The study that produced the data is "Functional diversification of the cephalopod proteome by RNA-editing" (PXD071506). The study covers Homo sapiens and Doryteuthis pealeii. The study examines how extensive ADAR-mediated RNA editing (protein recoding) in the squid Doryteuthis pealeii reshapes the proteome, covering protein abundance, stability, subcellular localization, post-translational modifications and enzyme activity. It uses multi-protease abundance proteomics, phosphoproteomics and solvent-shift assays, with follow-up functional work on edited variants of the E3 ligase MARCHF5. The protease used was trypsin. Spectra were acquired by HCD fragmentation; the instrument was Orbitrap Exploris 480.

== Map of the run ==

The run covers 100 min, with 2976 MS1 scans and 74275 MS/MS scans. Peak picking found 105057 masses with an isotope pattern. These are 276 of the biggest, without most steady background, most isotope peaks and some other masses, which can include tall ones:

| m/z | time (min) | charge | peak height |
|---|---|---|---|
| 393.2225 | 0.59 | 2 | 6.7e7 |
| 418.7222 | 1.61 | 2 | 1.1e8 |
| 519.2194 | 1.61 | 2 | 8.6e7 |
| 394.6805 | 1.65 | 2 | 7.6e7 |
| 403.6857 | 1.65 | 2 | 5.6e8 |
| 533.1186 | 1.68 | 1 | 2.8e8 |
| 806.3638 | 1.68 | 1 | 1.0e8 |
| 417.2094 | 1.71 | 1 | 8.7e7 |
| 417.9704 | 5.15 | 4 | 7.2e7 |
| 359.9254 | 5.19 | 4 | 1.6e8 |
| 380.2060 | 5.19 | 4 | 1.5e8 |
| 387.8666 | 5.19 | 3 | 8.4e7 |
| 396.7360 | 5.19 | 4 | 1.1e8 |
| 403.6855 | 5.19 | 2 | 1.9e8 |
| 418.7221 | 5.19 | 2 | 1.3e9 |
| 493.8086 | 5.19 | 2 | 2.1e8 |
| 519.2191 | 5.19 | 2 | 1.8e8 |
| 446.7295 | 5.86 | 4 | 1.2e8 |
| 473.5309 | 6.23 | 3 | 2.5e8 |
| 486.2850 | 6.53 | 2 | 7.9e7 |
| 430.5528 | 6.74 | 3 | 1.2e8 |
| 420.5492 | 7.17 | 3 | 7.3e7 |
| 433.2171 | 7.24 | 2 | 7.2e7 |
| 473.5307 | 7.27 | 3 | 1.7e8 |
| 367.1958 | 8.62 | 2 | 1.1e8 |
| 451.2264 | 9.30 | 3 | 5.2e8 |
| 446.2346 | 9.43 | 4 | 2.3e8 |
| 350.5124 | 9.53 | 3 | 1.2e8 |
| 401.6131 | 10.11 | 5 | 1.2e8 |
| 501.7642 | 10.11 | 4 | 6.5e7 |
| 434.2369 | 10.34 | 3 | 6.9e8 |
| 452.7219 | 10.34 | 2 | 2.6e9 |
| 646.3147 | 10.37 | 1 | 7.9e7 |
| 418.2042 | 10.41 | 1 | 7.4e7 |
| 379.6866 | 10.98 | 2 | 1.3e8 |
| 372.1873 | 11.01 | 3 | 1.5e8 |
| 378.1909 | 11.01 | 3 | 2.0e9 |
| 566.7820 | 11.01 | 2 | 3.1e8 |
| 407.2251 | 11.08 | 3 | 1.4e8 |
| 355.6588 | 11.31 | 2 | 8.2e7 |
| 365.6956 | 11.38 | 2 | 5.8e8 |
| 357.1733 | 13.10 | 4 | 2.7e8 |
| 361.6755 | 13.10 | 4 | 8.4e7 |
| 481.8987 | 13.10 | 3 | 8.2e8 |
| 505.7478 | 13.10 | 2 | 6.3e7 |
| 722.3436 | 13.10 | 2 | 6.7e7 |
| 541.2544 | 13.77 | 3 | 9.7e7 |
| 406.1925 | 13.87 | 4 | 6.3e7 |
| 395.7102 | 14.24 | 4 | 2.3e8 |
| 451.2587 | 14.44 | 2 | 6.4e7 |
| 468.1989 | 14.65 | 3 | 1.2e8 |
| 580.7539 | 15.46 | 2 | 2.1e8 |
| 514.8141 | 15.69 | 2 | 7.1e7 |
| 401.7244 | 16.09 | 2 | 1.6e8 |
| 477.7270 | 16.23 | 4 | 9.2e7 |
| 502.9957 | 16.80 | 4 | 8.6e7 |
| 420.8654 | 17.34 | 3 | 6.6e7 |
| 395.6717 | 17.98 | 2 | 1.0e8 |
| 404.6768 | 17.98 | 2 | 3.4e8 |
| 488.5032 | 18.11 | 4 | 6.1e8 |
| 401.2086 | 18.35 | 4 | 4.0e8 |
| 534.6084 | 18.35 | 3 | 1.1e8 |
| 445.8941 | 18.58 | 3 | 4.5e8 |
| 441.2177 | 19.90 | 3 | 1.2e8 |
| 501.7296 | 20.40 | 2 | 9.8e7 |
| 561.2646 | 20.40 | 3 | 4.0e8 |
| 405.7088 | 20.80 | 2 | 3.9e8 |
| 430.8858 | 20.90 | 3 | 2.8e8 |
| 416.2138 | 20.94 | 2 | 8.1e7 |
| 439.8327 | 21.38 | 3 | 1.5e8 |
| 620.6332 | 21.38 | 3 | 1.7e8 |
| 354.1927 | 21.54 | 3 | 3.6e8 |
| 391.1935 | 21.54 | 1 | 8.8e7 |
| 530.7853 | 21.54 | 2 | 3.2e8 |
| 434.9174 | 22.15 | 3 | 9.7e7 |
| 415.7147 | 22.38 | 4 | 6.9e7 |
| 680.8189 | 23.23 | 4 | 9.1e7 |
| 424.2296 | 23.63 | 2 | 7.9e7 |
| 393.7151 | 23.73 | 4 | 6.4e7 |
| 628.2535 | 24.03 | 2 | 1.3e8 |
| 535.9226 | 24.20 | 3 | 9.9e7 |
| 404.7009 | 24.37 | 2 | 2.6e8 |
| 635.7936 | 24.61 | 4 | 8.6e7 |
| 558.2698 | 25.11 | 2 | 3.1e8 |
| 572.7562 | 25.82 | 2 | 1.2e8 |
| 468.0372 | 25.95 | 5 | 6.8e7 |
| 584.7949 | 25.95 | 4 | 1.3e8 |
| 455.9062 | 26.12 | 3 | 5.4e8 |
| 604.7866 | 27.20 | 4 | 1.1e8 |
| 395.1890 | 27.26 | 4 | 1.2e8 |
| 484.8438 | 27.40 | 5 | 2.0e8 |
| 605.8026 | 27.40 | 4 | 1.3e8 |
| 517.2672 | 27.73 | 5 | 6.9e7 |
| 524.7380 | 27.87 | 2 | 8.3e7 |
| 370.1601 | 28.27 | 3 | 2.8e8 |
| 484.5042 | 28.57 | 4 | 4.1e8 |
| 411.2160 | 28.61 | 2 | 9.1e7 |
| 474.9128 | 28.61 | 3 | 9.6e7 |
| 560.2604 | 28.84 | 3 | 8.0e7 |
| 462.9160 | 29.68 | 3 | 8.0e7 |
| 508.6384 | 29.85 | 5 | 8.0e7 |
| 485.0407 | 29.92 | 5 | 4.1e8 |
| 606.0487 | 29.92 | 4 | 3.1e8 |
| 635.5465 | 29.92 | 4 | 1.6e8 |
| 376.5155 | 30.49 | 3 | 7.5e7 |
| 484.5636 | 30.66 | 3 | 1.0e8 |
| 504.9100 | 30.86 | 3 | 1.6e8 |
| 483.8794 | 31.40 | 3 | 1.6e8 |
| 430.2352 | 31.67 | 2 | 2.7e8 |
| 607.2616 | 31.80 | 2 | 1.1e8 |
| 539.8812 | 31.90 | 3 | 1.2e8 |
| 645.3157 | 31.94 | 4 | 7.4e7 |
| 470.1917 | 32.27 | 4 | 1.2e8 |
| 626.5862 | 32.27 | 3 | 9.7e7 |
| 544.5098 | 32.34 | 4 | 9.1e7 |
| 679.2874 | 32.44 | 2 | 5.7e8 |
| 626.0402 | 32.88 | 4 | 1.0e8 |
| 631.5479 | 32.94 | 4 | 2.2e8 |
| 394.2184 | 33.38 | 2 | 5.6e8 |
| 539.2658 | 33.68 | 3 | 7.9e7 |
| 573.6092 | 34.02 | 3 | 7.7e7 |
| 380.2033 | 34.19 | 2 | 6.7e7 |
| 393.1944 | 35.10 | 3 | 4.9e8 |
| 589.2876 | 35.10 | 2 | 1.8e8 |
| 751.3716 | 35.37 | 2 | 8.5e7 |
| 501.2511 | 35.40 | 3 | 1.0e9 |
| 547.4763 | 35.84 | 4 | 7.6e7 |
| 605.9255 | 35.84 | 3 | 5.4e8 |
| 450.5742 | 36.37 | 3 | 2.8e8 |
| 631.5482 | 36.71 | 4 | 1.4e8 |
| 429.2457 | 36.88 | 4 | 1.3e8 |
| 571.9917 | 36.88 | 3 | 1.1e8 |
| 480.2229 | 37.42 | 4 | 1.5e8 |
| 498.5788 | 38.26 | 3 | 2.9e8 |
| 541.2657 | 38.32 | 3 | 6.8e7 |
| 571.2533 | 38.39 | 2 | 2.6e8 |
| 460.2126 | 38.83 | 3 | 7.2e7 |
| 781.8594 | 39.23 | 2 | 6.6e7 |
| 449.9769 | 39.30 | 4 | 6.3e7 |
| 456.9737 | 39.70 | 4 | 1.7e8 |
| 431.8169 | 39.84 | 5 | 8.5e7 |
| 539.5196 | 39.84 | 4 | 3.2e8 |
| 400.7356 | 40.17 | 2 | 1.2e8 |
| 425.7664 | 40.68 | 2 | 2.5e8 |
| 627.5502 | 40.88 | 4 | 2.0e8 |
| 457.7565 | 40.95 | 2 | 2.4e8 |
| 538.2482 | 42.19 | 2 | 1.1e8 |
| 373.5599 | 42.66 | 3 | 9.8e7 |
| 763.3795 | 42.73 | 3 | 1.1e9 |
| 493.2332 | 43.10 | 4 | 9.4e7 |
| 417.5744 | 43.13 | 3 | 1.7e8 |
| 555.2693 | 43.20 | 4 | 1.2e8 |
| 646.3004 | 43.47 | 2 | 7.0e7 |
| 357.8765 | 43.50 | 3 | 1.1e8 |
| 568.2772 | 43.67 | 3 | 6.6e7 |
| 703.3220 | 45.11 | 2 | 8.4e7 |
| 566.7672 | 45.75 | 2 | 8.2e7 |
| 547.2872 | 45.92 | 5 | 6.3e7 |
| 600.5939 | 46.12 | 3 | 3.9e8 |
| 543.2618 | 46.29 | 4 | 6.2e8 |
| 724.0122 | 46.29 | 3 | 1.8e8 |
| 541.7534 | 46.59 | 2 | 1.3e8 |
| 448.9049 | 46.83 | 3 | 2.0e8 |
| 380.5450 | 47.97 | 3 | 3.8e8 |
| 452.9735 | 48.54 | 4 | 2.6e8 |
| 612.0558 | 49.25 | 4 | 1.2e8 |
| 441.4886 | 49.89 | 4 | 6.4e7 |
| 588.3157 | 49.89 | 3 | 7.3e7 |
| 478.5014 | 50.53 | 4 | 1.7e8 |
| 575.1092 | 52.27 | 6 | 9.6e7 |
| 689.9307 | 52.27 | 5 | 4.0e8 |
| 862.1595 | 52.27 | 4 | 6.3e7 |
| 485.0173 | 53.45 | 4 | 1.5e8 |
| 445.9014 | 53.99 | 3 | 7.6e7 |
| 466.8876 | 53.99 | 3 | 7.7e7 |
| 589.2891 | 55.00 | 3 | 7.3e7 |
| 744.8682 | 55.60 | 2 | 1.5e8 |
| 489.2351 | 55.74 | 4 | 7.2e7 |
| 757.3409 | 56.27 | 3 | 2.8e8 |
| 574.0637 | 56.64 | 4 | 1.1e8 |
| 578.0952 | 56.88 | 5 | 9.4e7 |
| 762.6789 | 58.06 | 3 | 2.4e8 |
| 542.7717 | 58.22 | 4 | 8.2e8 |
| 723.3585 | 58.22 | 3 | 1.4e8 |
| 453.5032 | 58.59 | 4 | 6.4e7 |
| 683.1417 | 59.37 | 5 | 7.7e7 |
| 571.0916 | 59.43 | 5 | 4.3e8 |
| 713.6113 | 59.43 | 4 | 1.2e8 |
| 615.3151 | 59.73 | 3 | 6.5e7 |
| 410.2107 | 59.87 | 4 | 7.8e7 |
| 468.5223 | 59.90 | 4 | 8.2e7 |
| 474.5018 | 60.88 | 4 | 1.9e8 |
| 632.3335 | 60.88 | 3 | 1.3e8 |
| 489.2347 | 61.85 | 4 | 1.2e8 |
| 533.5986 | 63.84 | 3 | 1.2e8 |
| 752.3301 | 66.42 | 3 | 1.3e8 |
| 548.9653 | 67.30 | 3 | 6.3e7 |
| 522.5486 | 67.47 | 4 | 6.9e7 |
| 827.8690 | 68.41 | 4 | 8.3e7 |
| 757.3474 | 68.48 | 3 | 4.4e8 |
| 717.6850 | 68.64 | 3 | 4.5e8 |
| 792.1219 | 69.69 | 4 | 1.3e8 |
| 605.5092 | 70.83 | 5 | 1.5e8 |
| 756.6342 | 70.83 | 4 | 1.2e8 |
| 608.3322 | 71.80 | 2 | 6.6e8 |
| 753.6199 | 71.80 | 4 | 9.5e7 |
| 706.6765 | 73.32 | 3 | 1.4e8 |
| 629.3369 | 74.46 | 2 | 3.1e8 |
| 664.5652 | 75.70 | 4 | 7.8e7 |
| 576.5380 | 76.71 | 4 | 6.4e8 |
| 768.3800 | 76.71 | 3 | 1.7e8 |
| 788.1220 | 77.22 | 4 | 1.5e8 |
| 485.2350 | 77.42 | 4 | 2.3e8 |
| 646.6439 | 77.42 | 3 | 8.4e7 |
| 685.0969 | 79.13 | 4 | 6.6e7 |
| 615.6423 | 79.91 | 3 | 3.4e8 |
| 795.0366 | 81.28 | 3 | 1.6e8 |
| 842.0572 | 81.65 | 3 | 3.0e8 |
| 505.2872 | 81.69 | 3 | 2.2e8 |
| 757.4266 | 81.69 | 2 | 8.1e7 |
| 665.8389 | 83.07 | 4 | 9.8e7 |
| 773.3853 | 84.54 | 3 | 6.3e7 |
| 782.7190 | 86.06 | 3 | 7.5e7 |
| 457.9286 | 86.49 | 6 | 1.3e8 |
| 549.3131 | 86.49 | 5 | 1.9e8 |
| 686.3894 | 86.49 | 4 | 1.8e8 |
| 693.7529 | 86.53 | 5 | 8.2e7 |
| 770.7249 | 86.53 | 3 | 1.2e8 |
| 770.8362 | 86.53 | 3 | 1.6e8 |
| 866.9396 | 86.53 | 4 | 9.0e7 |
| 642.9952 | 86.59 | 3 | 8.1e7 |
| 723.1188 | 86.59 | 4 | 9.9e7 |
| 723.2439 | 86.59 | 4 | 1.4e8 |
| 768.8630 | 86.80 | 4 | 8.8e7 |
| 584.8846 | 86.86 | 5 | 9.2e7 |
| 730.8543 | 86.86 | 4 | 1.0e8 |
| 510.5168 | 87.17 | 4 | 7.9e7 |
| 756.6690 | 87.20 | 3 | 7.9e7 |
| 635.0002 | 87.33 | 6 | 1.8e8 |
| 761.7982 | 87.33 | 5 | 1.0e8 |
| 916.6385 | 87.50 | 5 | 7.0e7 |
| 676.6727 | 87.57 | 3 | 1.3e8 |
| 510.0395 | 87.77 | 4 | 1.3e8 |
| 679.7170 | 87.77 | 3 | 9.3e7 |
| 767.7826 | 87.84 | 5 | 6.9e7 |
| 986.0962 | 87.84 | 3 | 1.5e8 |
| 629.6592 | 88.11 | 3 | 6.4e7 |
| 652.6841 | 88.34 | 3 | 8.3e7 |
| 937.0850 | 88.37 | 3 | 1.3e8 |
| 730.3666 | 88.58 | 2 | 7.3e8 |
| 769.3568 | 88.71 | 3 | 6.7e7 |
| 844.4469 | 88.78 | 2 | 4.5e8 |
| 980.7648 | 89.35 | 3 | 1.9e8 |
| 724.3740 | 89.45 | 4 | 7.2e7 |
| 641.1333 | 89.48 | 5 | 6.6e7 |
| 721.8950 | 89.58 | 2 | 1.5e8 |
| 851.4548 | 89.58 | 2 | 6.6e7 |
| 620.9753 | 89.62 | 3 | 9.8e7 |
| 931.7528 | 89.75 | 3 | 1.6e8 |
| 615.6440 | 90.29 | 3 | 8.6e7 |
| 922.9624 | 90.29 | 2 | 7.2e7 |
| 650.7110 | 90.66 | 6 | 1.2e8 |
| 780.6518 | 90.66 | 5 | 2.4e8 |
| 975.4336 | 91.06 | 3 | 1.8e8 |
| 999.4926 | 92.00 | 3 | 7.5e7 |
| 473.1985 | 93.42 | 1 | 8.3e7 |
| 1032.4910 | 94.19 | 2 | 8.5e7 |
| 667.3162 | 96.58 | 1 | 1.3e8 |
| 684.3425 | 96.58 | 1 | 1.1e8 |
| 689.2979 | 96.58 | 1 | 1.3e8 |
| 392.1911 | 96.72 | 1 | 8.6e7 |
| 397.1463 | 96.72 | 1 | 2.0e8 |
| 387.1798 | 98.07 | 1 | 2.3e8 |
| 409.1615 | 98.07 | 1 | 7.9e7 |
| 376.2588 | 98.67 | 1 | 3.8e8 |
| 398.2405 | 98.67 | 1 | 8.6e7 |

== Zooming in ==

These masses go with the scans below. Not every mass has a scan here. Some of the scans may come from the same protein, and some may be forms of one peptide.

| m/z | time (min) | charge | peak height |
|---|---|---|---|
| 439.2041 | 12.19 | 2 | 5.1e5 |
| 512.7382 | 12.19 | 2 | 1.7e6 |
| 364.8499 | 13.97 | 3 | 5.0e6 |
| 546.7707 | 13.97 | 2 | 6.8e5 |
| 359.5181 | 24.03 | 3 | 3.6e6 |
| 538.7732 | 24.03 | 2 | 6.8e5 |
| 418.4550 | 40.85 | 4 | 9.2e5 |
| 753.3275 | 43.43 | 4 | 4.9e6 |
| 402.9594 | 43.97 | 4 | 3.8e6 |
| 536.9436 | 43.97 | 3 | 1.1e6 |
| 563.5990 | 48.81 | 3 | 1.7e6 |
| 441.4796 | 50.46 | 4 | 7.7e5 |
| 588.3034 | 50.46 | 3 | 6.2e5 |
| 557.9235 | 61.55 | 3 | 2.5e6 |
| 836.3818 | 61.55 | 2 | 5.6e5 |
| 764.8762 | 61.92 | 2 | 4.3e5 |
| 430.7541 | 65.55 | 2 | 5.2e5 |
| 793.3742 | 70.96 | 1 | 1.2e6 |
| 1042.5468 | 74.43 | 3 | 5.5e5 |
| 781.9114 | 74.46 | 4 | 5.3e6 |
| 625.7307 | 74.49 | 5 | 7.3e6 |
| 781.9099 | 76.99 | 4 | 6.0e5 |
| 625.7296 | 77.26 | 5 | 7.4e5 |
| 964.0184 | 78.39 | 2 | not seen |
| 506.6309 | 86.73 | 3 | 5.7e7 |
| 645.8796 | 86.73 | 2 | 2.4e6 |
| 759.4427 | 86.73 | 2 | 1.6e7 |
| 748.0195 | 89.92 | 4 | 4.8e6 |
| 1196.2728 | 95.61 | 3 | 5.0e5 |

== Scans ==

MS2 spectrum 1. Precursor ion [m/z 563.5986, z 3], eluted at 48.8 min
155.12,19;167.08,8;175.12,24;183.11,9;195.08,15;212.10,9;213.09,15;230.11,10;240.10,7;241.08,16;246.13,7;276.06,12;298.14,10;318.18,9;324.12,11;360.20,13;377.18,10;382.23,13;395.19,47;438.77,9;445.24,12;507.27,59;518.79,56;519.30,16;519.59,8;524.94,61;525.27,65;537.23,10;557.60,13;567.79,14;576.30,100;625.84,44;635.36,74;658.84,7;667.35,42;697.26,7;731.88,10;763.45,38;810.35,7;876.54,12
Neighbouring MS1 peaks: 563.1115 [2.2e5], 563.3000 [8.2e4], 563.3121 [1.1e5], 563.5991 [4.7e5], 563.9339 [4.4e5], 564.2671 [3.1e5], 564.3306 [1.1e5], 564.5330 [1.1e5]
Annotated peaks:
175.12: y1
360.20: y3
507.27: y4
635.36: y5
318.18: y5^2
763.45: y6
382.23: y6^2
876.54: y7
438.77: y7^2
518.79: y8^2
576.30: y9^2
625.84: y10^2
567.79: y9-17^2
667.35: y11-98^2
731.88: y12-98^2
240.10: b2-18
241.08: b2-17
230.11: a2
557.60: p-18^3
276.06: int. DC[Carbamidomethyl]
Best candidate: QET[Phospho]VDC[Carbamidomethyl]LKKFNAR
Confidence: confident
From: Calcium/calmodulin-dependent protein kinase type II subunit delta (CAMK2D, Q13557, Homo sapiens) (or a close relative)

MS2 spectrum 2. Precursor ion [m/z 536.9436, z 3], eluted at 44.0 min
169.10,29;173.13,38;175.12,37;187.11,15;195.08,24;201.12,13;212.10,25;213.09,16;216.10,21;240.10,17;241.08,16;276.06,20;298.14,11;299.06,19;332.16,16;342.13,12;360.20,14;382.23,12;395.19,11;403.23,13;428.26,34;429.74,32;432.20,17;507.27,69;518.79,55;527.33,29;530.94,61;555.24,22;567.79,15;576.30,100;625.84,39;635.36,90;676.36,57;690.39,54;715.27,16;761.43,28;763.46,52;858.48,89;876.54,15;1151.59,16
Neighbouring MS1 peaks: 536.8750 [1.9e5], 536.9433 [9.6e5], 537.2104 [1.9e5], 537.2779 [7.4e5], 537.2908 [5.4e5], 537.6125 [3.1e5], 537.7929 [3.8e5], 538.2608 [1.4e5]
Relative to scan 1, the neutral mass is about 79.97 Da lighter. Recurring here: that scan's y4, y5, y6, y6^2, y7, y8^2, y9^2 and y10^2.
Annotated peaks:
175.12: y1
360.20: y3
507.27: y4
635.36: y5
763.46: y6
382.23: y6^2
876.54: y7
518.79: y8^2
1151.59: y9
576.30: y9^2
625.84: y10^2
676.36: y11^2
567.79: y9-17^2
240.10: b2-18
241.08: b2-17
342.13: b3-17
555.24: b5-18
715.27: b6-18
530.94: p-18^3
173.13: int. TV-28
201.12: int. TV
276.06: int. DC[Carbamidomethyl]
Best candidate: QETVDC[Carbamidomethyl]LKKFNAR
Confidence: confident
From: Calcium/calmodulin-dependent protein kinase type II subunit delta (CAMK2D, Q13557, Homo sapiens) (or a close relative)

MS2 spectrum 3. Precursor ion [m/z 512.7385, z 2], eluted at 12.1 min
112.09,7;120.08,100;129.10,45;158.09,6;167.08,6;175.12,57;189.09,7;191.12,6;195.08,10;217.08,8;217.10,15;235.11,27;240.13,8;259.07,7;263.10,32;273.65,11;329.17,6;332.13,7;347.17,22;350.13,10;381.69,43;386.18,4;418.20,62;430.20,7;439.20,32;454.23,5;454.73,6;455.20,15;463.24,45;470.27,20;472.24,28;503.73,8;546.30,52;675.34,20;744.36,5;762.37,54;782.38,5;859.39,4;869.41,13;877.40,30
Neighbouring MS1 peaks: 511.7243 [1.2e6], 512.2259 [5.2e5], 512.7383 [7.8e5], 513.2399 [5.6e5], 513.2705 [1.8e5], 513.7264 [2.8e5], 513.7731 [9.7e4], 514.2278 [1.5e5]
Annotated peaks:
175.12: y1
347.17: y3
418.20: y4
546.30: y5
273.65: y5^2
675.34: y6
762.37: y7
381.69: y7^2
877.40: y8
439.20: y8^2
263.10: b2
350.13: b3
158.09: y1-17
329.17: y6-18^2
744.36: y7-18
859.39: y8-18
430.20: y8-18^2
332.13: b3-18
235.11: a2
503.73: p-18^2
189.09: int. SE-28
217.08: int. SE
112.09: immonium R-17
120.08: immonium F
Best candidate: FDSEKAGDR
Confidence: confident
From: 26S proteasome regulatory subunit 6A (PSMC3, P17980, Homo sapiens)

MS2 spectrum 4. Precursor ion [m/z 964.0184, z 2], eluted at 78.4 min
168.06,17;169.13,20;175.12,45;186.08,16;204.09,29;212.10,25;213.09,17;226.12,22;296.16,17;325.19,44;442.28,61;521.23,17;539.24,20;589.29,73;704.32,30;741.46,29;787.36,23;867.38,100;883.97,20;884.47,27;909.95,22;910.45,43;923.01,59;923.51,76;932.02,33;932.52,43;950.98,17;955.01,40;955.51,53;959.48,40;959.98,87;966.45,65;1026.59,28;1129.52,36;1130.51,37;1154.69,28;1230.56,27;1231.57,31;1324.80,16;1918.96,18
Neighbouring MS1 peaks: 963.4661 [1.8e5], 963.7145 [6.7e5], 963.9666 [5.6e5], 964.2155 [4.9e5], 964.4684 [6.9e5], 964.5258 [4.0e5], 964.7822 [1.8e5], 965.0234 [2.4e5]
Annotated peaks:
175.12: y1
442.28: y4
741.46: y7
1026.59: y10
1154.69: y11
1324.80: y13
539.24: b5-64
932.02: p-64^2
955.01: p-18^2
955.51: p-17^2
932.52: p-64^2 13C
Best candidate: EPM[Oxidation]QTGIKAVDSLVPIGR
Confidence: fairly confident
From: ATP synthase F(1) complex subunit alpha, mitochondrial (ATP5F1A, P25705, Homo sapiens)

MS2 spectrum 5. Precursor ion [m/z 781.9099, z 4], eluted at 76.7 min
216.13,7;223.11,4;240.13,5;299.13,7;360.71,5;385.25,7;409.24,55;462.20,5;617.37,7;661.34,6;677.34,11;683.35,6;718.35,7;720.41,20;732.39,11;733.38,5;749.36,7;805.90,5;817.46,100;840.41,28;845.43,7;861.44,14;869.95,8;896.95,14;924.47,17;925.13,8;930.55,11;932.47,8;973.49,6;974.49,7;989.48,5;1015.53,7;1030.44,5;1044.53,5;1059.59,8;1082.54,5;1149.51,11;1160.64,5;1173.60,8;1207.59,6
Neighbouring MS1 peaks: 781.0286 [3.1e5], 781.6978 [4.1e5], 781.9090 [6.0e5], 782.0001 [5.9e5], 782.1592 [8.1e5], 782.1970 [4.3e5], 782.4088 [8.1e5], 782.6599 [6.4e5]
Annotated peaks:
385.25: y3
720.41: y6
360.71: y6^2
817.46: y7
409.24: y7^2
930.55: y8
1059.59: y9
1160.64: y10
240.13: b2-18
924.47: b9-18
973.49: b19-18^2
Best candidate: KEAAENSLVAYKAASDIAMTELPPTHPIR via the M+1 peak
Confidence: fairly confident
From: 14-3-3 protein epsilon (YWHAE, P62258, Homo sapiens)

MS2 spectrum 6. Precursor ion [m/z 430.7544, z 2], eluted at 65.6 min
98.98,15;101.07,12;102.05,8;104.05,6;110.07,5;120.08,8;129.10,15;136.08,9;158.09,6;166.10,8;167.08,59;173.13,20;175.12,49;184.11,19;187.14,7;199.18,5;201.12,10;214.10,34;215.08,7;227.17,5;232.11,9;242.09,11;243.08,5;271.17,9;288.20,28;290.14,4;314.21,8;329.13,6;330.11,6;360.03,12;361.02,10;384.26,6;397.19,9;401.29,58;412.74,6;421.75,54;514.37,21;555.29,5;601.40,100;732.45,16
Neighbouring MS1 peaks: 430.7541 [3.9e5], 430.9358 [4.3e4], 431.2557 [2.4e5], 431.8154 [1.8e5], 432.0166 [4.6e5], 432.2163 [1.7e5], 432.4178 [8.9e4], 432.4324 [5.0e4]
Annotated peaks:
175.12: y1
288.20: y2
401.29: y3
514.37: y4
601.40: y5
732.45: y6
158.09: y1-17
271.17: y2-17
384.26: y3-17
242.09: b2-18
243.08: b2-17
329.13: b3-18
330.11: b3-17
555.29: b5-18
101.07: a1
232.11: a2
421.75: p-18^2
173.13: int. SL-28
199.18: int. LL-28
201.12: int. SL
227.17: int. LL
314.21: int. SLL
104.05: immonium M
Best candidate: QMSLLLR
Confidence: confident
From: ATP synthase F(1) complex subunit alpha, mitochondrial (ATP5F1A, P25705, Homo sapiens)

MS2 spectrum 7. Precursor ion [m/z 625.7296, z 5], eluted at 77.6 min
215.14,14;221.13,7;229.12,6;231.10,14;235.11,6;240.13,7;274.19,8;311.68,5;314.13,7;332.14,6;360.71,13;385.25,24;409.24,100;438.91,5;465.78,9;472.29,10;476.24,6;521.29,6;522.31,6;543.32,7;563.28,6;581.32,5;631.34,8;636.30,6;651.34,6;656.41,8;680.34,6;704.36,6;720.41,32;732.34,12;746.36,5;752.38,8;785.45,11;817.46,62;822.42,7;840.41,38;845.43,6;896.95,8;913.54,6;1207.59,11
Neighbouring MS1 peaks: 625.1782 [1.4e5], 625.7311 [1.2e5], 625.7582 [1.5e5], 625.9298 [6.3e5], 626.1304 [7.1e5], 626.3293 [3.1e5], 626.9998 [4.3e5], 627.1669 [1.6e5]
Annotated peaks:
385.25: y3
522.31: y4
720.41: y6
360.71: y6^2
817.46: y7
409.24: y7^2
465.78: y8^2
704.36: y19^3
521.29: y9-18^2
240.13: b2-18
229.12: int. DI
231.10: int. TE
235.11: int. AY
Best candidate: KEAAENSLVAYKAASDIAMTELPPTHPIR via the M+1 peak
Confidence: tentative
From: 14-3-3 protein epsilon (YWHAE, P62258, Homo sapiens), if the peptide is right

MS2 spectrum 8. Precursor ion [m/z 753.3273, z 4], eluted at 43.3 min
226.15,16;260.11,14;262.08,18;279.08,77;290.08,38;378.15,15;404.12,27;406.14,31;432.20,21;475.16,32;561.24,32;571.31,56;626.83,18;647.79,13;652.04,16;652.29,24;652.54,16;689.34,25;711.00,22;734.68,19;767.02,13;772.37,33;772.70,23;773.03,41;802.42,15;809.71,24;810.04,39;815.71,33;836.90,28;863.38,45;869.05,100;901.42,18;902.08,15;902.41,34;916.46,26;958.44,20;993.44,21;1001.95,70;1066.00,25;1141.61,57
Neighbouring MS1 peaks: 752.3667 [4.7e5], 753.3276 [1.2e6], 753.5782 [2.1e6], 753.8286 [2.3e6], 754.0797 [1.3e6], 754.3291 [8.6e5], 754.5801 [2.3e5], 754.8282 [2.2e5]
Annotated peaks: no ion series assigned
Best candidate: no confident match

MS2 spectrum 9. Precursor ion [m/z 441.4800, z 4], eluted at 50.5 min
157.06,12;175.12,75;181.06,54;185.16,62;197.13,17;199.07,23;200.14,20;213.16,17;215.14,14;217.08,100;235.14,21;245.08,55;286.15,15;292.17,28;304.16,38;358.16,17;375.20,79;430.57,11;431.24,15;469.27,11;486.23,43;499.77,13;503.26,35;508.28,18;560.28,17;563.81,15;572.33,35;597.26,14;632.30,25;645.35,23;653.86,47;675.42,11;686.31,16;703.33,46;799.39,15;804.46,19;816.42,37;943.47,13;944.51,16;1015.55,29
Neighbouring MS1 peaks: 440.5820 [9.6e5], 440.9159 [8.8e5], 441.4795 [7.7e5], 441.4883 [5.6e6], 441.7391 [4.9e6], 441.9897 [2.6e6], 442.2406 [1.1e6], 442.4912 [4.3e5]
Annotated peaks:
175.12: y1
304.16: y2
375.20: y3
503.26: y4
632.30: y5
703.33: y6
816.42: y7
944.51: y8
1015.55: y9
508.28: y9^2
245.08: b2
358.16: b3
286.15: y2-18
486.23: y4-17
686.31: y6-17
799.39: y7-17
499.77: y9-17^2
217.08: a2
185.16: int. LV-28
200.14: int. AK
213.16: int. LV
Best candidate: EDLVYQAKLAEQAER
Confidence: confident
From: 14-3-3 protein epsilon (YWHAE, P62258, Homo sapiens)

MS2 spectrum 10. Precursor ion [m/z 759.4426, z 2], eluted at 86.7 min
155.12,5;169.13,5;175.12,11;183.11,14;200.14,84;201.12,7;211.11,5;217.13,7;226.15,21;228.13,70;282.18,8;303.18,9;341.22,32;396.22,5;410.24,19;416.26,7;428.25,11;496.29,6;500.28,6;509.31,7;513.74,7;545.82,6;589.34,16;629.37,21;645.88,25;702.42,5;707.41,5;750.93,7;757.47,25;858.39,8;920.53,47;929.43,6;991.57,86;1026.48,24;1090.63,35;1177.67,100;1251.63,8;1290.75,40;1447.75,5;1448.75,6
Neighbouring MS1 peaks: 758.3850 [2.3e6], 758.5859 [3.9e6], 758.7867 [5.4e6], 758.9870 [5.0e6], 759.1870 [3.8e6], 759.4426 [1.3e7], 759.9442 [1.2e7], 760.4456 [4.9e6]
Annotated peaks:
175.12: y1
303.18: y3
416.26: y4
629.37: y6
757.47: y7
920.53: y8
991.57: y9
496.29: y9^2
1090.63: y10
545.82: y10^2
1177.67: y11
589.34: y11^2
1290.75: y12
645.88: y12^2
702.42: y13^2
228.13: b2
341.22: b3
428.25: b4
211.11: b2-17
410.24: b4-18
509.31: b5-18
200.14: a2
750.93: p-17^2
183.11: int. LS-18
201.12: int. LS
Best candidate: NLLSVAYKNVIGAR
Confidence: confident
From: 14-3-3 protein epsilon (YWHAE, P62258, Homo sapiens)

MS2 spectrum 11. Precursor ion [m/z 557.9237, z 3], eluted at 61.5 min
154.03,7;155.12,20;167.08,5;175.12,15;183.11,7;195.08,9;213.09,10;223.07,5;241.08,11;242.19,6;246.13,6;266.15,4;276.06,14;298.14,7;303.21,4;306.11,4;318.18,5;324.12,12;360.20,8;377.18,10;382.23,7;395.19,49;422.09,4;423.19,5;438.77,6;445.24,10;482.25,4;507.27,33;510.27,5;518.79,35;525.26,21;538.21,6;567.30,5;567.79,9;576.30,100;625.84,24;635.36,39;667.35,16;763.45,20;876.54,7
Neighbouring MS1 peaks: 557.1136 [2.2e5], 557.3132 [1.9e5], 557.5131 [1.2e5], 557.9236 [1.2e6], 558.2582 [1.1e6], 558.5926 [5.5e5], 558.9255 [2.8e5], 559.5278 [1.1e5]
Relative to scan 1, the neutral mass is about 17.02 Da lighter. The peaks in common include that scan's y5^2, y6, y6^2, y7, y7^2, y8^2, y9^2 and y10^2.
Annotated peaks:
175.12: y1
360.20: y3
507.27: y4
635.36: y5
318.18: y5^2
763.45: y6
382.23: y6^2
876.54: y7
438.77: y7^2
518.79: y8^2
576.30: y9^2
625.84: y10^2
241.08: b2
422.09: b3
510.27: y8-17^2
567.30: y9-18^2
567.79: y9-17^2
667.35: y11-98^2
223.07: b2-18
324.12: b3-98
423.19: b4-98
538.21: b5-98
213.09: a2
525.26: p-98^3
242.19: int. LK
276.06: int. DC[Carbamidomethyl]
Best candidate: [Gln->pyro-Glu]-QET[Phospho]VDC[Carbamidomethyl]LKKFNAR
Confidence: confident
From: Calcium/calmodulin-dependent protein kinase type II subunit delta (CAMK2D, Q13557, Homo sapiens) (or a close relative)

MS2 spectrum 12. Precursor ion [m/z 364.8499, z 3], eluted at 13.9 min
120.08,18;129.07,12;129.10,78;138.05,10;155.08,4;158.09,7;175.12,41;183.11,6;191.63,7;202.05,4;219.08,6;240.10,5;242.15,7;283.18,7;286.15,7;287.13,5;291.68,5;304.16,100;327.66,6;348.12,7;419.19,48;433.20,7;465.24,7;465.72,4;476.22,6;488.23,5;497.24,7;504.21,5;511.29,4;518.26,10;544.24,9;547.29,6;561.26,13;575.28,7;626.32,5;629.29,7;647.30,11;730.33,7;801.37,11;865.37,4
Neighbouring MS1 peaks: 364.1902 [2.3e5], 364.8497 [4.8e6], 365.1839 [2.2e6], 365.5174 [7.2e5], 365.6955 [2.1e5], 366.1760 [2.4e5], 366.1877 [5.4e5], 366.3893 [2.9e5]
Annotated peaks:
175.12: y1
304.16: y2
419.19: y3
518.26: y4
647.30: y5
865.37: y7
497.24: y8^2
575.28: b5
158.09: y1-17
286.15: y2-18
287.13: y2-17
629.29: y5-18
730.33: y6-64
801.37: y7-64
465.24: y8-64^2
488.23: y8-18^2
511.29: b5-64
547.29: a5
219.08: int. AM[Oxidation]
348.12: int. AM[Oxidation]E
476.22: int. KAM[Oxidation]E
Best candidate: VKAM[Oxidation]EVDER
Confidence: confident
From: 26S proteasome regulatory subunit 6A (PSMC3, P17980, Homo sapiens)

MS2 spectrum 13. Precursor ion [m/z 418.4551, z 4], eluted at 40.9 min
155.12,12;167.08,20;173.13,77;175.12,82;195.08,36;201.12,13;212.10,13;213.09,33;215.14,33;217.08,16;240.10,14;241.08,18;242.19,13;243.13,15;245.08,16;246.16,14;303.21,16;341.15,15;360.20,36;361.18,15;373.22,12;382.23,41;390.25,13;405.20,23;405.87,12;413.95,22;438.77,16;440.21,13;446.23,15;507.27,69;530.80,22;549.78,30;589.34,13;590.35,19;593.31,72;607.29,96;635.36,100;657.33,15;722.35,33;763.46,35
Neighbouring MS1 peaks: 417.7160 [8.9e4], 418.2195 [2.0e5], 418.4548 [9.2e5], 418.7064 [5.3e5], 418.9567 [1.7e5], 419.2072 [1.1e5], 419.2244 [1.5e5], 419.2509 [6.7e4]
Compared with scan 2, this peptide measures about 61.98 Da heavier. The peaks in common include that scan's y1, y3, y4, y5 and y6^2. Moved by the same mass, divided by the ion's charge: scan 2's y8^2 to 549.78, y9^2 to 607.29.
Annotated peaks:
175.12: y1
246.16: y2
360.20: y3
507.27: y4
635.36: y5
382.23: y6^2
438.77: y7^2
549.78: y8^2
607.29: y9^2
405.20: y9^3
240.10: b2-18
241.08: b2-17
341.15: b3-18
440.21: b4-18
413.95: p-18^4
173.13: int. TV-28
201.12: int. TV
242.19: int. LK
Best candidate: QETVDC[Cysteinyl]LKKFNAR
Confidence: fairly confident
From: Calcium/calmodulin-dependent protein kinase type II subunit delta (CAMK2D, Q13557, Homo sapiens) (or a close relative)

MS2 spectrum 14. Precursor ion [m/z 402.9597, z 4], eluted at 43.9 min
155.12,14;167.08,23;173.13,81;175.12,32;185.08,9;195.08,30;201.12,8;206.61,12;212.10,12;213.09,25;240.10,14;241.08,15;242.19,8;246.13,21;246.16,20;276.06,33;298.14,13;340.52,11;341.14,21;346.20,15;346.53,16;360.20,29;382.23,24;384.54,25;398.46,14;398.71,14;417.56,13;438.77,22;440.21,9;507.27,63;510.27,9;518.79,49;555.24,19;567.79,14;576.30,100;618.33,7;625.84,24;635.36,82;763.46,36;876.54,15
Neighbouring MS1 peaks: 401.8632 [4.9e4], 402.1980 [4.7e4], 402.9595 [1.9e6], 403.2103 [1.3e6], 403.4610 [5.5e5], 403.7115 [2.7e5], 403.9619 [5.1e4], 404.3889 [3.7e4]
Same neutral mass as scan 2, at another charge and at about the same time. The peaks in common include that scan's y4, y5, y6, y6^2, y7, y8^2, y9^2 and y10^2.
Annotated peaks:
175.12: y1
246.16: y2
360.20: y3
507.27: y4
635.36: y5
763.46: y6
382.23: y6^2
876.54: y7
438.77: y7^2
518.79: y8^2
346.20: y8^3
576.30: y9^2
384.54: y9^3
625.84: y10^2
417.56: y10^3
618.33: y5-17
510.27: y8-17^2
567.79: y9-17^2
240.10: b2-18
241.08: b2-17
341.14: b3-18
440.21: b4-18
555.24: b5-18
398.46: p-18^4
398.71: p-17^4
173.13: int. TV-28
201.12: int. TV
242.19: int. LK
276.06: int. DC[Carbamidomethyl]
346.53: y8^3 13C
Best candidate: QETVDC[Carbamidomethyl]LKKFNAR
Confidence: confident
From: Calcium/calmodulin-dependent protein kinase type II subunit delta (CAMK2D, Q13557, Homo sapiens) (or a close relative)

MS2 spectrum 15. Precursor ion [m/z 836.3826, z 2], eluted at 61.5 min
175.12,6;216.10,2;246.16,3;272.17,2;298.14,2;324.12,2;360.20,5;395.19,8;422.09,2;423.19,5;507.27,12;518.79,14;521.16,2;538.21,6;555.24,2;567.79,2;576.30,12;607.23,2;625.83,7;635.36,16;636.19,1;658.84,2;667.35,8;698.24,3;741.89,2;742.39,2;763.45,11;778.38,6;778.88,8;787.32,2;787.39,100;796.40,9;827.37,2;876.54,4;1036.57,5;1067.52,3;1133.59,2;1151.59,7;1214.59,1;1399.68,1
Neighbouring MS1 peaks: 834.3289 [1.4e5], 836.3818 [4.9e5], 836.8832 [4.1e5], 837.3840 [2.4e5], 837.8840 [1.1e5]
The same neutral mass as scan 11, at another charge and at about the same time. The peaks in common include that scan's y3, y4, y5, y6, y7, y8^2, y9^2 and y10^2.
Annotated peaks:
175.12: y1
246.16: y2
360.20: y3
507.27: y4
635.36: y5
763.45: y6
876.54: y7
1036.57: y8
518.79: y8^2
1151.59: y9
576.30: y9^2
625.83: y10^2
422.09: b3
521.16: b4
636.19: b5
1133.59: y9-18
567.79: y9-17^2
667.35: y11-98^2
324.12: b3-98
423.19: b4-98
538.21: b5-98
698.24: b6-98
1067.52: b9-98
1214.59: b10-98
1399.68: b12-98
787.39: p-98^2
827.37: p-18^2
Best candidate: [Gln->pyro-Glu]-QET[Phospho]VDC[Carbamidomethyl]LKKFNAR
Confidence: confident
From: Calcium/calmodulin-dependent protein kinase type II subunit delta (CAMK2D, Q13557, Homo sapiens) (or a close relative)

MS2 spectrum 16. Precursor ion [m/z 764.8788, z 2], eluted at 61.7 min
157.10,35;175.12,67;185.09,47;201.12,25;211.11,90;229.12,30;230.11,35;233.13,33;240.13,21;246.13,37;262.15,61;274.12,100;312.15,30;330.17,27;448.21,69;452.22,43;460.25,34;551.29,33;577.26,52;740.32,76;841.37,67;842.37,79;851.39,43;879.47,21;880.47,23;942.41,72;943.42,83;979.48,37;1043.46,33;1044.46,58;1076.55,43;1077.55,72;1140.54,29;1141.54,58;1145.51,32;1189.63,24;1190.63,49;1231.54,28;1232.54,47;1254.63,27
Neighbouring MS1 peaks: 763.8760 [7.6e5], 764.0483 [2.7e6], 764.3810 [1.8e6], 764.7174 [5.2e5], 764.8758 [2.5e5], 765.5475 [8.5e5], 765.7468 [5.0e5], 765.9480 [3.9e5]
Annotated peaks: no ion series assigned
Best candidate: no confident match

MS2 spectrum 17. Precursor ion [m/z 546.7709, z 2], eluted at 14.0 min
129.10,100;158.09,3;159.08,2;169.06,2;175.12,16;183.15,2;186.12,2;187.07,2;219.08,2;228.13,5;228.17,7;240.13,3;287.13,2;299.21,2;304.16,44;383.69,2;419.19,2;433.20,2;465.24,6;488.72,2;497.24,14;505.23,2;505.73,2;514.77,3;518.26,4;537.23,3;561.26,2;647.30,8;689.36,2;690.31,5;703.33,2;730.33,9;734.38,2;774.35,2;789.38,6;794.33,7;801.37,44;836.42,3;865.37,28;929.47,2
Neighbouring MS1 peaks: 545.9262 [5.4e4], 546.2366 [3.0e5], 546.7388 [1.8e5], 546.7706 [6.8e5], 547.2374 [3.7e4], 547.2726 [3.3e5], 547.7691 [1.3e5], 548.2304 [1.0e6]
Same neutral mass as scan 12, in a different charge state and at about the same time. Recurring here: scan 12's y1, y2, y3, y4, y5, y7 and y8^2.
Annotated peaks:
175.12: y1
304.16: y2
419.19: y3
518.26: y4
647.30: y5
794.33: y6
865.37: y7
497.24: y8^2
228.17: b2
299.21: b3
789.38: b7
158.09: y1-17
287.13: y2-17
730.33: y6-64
801.37: y7-64
929.47: y8-64
465.24: y8-64^2
488.72: y8-17^2
514.77: p-64^2
219.08: int. AM[Oxidation]
Best candidate: VKAM[Oxidation]EVDER
Confidence: confident
From: 26S proteasome regulatory subunit 6A (PSMC3, P17980, Homo sapiens)

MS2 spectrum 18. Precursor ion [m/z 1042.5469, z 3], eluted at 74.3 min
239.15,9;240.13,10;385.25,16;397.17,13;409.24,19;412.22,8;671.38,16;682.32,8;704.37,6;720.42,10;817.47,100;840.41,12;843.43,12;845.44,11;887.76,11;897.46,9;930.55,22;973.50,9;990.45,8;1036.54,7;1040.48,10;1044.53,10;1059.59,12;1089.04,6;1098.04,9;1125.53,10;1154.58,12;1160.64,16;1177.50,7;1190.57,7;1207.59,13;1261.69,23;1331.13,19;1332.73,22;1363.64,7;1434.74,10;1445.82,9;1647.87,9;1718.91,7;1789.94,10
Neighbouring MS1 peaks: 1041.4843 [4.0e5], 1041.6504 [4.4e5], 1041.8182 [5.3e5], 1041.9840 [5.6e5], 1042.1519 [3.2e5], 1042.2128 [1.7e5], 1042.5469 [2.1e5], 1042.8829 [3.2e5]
Annotated peaks:
385.25: y3
720.42: y6
817.47: y7
409.24: y7^2
930.55: y8
1059.59: y9
1160.64: y10
240.13: b2-18
Best candidate: KEAAENSLVAYKAASDIAMTELPPTHPIR via the M+2 peak
Confidence: fairly confident
From: 14-3-3 protein epsilon (YWHAE, P62258, Homo sapiens)

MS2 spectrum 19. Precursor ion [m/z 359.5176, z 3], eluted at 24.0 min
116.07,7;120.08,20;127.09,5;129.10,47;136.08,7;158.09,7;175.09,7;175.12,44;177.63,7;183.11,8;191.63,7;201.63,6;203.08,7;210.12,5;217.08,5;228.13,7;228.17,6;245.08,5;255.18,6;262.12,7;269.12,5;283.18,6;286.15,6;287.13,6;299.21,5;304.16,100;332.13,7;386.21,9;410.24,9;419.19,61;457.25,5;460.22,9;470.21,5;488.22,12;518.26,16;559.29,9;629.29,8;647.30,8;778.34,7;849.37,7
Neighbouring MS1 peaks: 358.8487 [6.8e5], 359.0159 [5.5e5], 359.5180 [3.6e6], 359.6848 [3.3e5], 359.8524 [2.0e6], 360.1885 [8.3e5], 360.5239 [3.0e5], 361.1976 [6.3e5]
Against scan 17, the neutral mass is about 16.00 Da lighter. The peaks in common include scan 17's b2, b3, y1, y2, y3, y4 and y5. Shifted by that mass: scan 17's y6 to 778.34, y7 to 849.37.
Annotated peaks:
175.12: y1
304.16: y2
419.19: y3
518.26: y4
647.30: y5
778.34: y6
849.37: y7
228.17: b2
299.21: b3
559.29: b5
158.09: y1-17
286.15: y2-18
287.13: y2-17
629.29: y5-18
175.09: int. AM-28
203.08: int. AM
217.08: int. DE-28
245.08: int. DE
332.13: int. AME
460.22: int. KAME
Best candidate: VKAMEVDER
Confidence: confident
From: 26S proteasome regulatory subunit 6A (PSMC3, P17980, Homo sapiens)

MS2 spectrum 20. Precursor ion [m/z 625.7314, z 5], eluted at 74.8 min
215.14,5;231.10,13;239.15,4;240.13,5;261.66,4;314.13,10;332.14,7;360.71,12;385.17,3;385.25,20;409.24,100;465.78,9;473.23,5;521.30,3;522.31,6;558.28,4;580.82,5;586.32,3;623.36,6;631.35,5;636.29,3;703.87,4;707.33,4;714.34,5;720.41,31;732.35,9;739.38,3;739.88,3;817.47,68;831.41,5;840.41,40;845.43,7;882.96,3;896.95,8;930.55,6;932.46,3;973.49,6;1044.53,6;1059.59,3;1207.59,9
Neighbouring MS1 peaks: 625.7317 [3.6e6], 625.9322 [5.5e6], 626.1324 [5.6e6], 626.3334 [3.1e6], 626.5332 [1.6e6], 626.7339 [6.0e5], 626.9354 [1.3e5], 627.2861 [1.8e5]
Annotated peaks:
385.25: y3
522.31: y4
261.66: y4^2
623.36: y5
720.41: y6
360.71: y6^2
817.47: y7
409.24: y7^2
930.55: y8
465.78: y8^2
1059.59: y9
580.82: y10^2
521.30: y9-18^2
240.13: b2-18
973.49: b19-18^2
231.10: int. TE
Best candidate: KEAAENSLVAYKAASDIAMTELPPTHPIR via the M+1 peak
Confidence: fairly confident
From: 14-3-3 protein epsilon (YWHAE, P62258, Homo sapiens)

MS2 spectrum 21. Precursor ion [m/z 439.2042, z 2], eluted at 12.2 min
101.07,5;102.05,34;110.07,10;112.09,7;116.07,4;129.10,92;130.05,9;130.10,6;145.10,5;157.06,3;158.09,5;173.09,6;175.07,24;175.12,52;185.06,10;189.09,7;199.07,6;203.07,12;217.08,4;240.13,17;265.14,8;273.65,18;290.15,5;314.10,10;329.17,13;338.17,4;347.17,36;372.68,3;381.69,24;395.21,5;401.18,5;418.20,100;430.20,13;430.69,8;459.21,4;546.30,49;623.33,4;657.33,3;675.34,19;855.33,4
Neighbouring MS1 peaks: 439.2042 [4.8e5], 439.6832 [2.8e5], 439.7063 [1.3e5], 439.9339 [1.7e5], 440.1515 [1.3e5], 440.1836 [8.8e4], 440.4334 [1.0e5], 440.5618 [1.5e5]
Relative to scan 3, the neutral mass is about 147.07 Da lighter. The two peak together, so the shorter may have broken off the longer in the ion source. The peaks in common include that scan's y1, y3, y4, y5, y5^2, y6 and y7^2. Shifted by that mass: that scan's b3 to 203.07 (b2 here).
Annotated peaks:
175.12: y1
290.15: y2
347.17: y3
418.20: y4
546.30: y5
273.65: y5^2
675.34: y6
338.17: y6^2
381.69: y7^2
203.07: b2
158.09: y1-17
401.18: y4-17
265.14: y5-17^2
657.33: y6-18
329.17: y6-18^2
372.68: y7-18^2
185.06: b2-18
314.10: b3-18
175.07: a2
430.20: p-18^2
430.69: p-17^2
189.09: int. SE-28
199.07: int. SE-18
217.08: int. SE
102.05: immonium E
112.09: immonium R-17
Best candidate: DSEKAGDR
Confidence: confident
From: 26S proteasome regulatory subunit 6A (PSMC3, P17980, Homo sapiens)

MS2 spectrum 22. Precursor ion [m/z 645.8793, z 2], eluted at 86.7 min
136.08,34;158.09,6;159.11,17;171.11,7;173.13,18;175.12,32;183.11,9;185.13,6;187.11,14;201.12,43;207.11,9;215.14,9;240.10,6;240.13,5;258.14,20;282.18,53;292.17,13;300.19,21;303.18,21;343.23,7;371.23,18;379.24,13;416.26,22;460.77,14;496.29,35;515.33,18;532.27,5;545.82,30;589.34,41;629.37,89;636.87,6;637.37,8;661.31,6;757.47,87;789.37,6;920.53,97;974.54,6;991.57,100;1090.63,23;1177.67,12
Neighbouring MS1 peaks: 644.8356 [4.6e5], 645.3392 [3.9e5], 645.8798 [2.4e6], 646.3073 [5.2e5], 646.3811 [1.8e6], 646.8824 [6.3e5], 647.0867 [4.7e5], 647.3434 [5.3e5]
Against scan 10, the neutral mass is about 227.13 Da lighter. The two peak together, so the shorter may have broken off the longer in the ion source. Shared peaks include scan 10's y7, y8, y9, y9^2, y10, y10^2, y11 and y11^2. Shifted by that mass: that scan's b4 to 201.12 (b2 here).
Annotated peaks:
175.12: y1
303.18: y3
416.26: y4
515.33: y5
629.37: y6
757.47: y7
379.24: y7^2
920.53: y8
460.77: y8^2
991.57: y9
496.29: y9^2
1090.63: y10
545.82: y10^2
1177.67: y11
589.34: y11^2
201.12: b2
300.19: b3
371.23: b4
158.09: y1-17
974.54: y9-17
183.11: b2-18
282.18: b3-18
173.13: a2
343.23: a4
636.87: p-18^2
637.37: p-17^2
159.11: int. SV-28
171.11: int. VA
187.11: int. SV
240.13: int. SVA-18
258.14: int. SVA
292.17: int. YK
136.08: immonium Y
Best candidate: LSVAYKNVIGAR
Confidence: confident
From: 14-3-3 protein epsilon (YWHAE, P62258, Homo sapiens)

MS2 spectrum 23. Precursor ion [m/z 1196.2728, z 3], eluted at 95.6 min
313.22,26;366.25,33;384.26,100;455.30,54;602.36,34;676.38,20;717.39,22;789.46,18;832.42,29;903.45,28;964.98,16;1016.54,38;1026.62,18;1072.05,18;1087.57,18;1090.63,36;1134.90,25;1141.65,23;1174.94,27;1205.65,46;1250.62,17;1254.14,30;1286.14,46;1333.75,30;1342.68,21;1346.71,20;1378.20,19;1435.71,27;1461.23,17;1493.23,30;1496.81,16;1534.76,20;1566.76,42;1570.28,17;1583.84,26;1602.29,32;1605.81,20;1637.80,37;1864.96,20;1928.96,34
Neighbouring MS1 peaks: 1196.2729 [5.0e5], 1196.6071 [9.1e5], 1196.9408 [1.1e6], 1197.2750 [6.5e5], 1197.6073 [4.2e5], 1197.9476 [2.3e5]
Annotated peaks:
676.38: y5
789.46: y6
1090.63: y9
1205.65: y10
1333.75: y11
1496.81: y12
1583.84: y13
1928.96: y16
964.98: y16^2
1072.05: y18^2
1250.62: y21^2
1286.14: y22^2
1342.68: y23^2
1378.20: y24^2
1435.71: y25^2
1493.23: y26^2
1566.76: y27^2
1602.29: y28^2
1637.80: y29^2
1134.90: y30^3
313.22: b3
384.26: b4
455.30: b5
602.36: b6
717.39: b7
832.42: b8
903.45: b9
1016.54: b10
1087.57: b11
1026.62: y9-64
1141.65: y10-64
1864.96: y16-64
1254.14: y22-64^2
1461.23: y26-64^2
1534.76: y27-64^2
1570.28: y28-64^2
1605.81: y29-64^2
366.25: b4-18
1174.94: p-64^3
Best candidate: LAKAAFDDAIAELDTLSEESYKDSTLIM[Oxidation]QLLR
Confidence: confident
From: 14-3-3 protein epsilon (YWHAE, P62258, Homo sapiens)

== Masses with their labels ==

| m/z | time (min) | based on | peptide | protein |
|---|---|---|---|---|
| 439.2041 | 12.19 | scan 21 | DSEKAGDR | PSMC3 |
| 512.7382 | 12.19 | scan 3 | FDSEKAGDR | PSMC3 |
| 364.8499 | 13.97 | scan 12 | VKAM[Oxidation]EVDER | PSMC3 |
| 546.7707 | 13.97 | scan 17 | VKAM[Oxidation]EVDER | PSMC3 |
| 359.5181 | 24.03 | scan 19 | VKAMEVDER | PSMC3 |
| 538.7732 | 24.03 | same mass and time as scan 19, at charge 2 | VKAMEVDER | PSMC3 |
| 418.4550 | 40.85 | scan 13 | QETVDC[Cysteinyl]LKKFNAR | CAMK2D (or a close relative) |
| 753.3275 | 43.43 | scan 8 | unassigned | - |
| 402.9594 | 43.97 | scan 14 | QETVDC[Carbamidomethyl]LKKFNAR | CAMK2D (or a close relative) |
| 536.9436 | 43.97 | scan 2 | QETVDC[Carbamidomethyl]LKKFNAR | CAMK2D (or a close relative) |
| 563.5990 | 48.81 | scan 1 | QET[Phospho]VDC[Carbamidomethyl]LKKFNAR | CAMK2D (or a close relative) |
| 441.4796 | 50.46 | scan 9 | EDLVYQAKLAEQAER | YWHAE |
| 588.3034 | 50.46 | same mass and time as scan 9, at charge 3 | EDLVYQAKLAEQAER | YWHAE |
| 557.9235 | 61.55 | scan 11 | [Gln->pyro-Glu]-QET[Phospho]VDC[Carbamidomethyl]LKKFNAR | CAMK2D (or a close relative) |
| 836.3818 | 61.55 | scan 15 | [Gln->pyro-Glu]-QET[Phospho]VDC[Carbamidomethyl]LKKFNAR | CAMK2D (or a close relative) |
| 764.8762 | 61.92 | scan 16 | unassigned | - |
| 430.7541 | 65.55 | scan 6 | QMSLLLR | ATP5F1A |
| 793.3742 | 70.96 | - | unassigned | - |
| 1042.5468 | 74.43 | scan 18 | KEAAENSLVAYKAASDIAMTELPPTHPIR via the M+2 peak | YWHAE |
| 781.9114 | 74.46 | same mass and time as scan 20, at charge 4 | KEAAENSLVAYKAASDIAMTELPPTHPIR via the M+1 peak | YWHAE |
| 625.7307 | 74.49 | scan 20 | KEAAENSLVAYKAASDIAMTELPPTHPIR via the M+1 peak | YWHAE |
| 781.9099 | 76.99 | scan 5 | KEAAENSLVAYKAASDIAMTELPPTHPIR via the M+1 peak | YWHAE |
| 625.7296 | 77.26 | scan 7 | KEAAENSLVAYKAASDIAMTELPPTHPIR via the M+1 peak (uncertain) | YWHAE, if the peptide is right |
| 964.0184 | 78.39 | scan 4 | EPM[Oxidation]QTGIKAVDSLVPIGR | ATP5F1A |
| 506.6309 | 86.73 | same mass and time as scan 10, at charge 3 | NLLSVAYKNVIGAR | YWHAE |
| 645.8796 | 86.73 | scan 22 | LSVAYKNVIGAR | YWHAE |
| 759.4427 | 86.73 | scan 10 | NLLSVAYKNVIGAR | YWHAE |
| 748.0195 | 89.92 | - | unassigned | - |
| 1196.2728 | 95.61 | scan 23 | LAKAAFDDAIAELDTLSEESYKDSTLIM[Oxidation]QLLR | YWHAE |

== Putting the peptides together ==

- Scans 3, 12, 17, 19 and 21: 3 peptides of 26S proteasome regulatory subunit 6A (PSMC3, P17980, Homo sapiens). These scans cover residues 172-180 and 296-304 of its 439 residues.
- Scans 4 and 6: 2 peptides of ATP synthase F(1) complex subunit alpha, mitochondrial (ATP5F1A, P25705, Homo sapiens). These scans cover residues 187-204 and 323-329 of its 553 residues.
- Scans 5, 9, 10, 18, 20, 22 and 23: 5 peptides of 14-3-3 protein epsilon (YWHAE, P62258, Homo sapiens). These scans cover residues 5-19, 43-56, 142-170 and 194-225 of its 255 residues. Scan 7 may belong here too.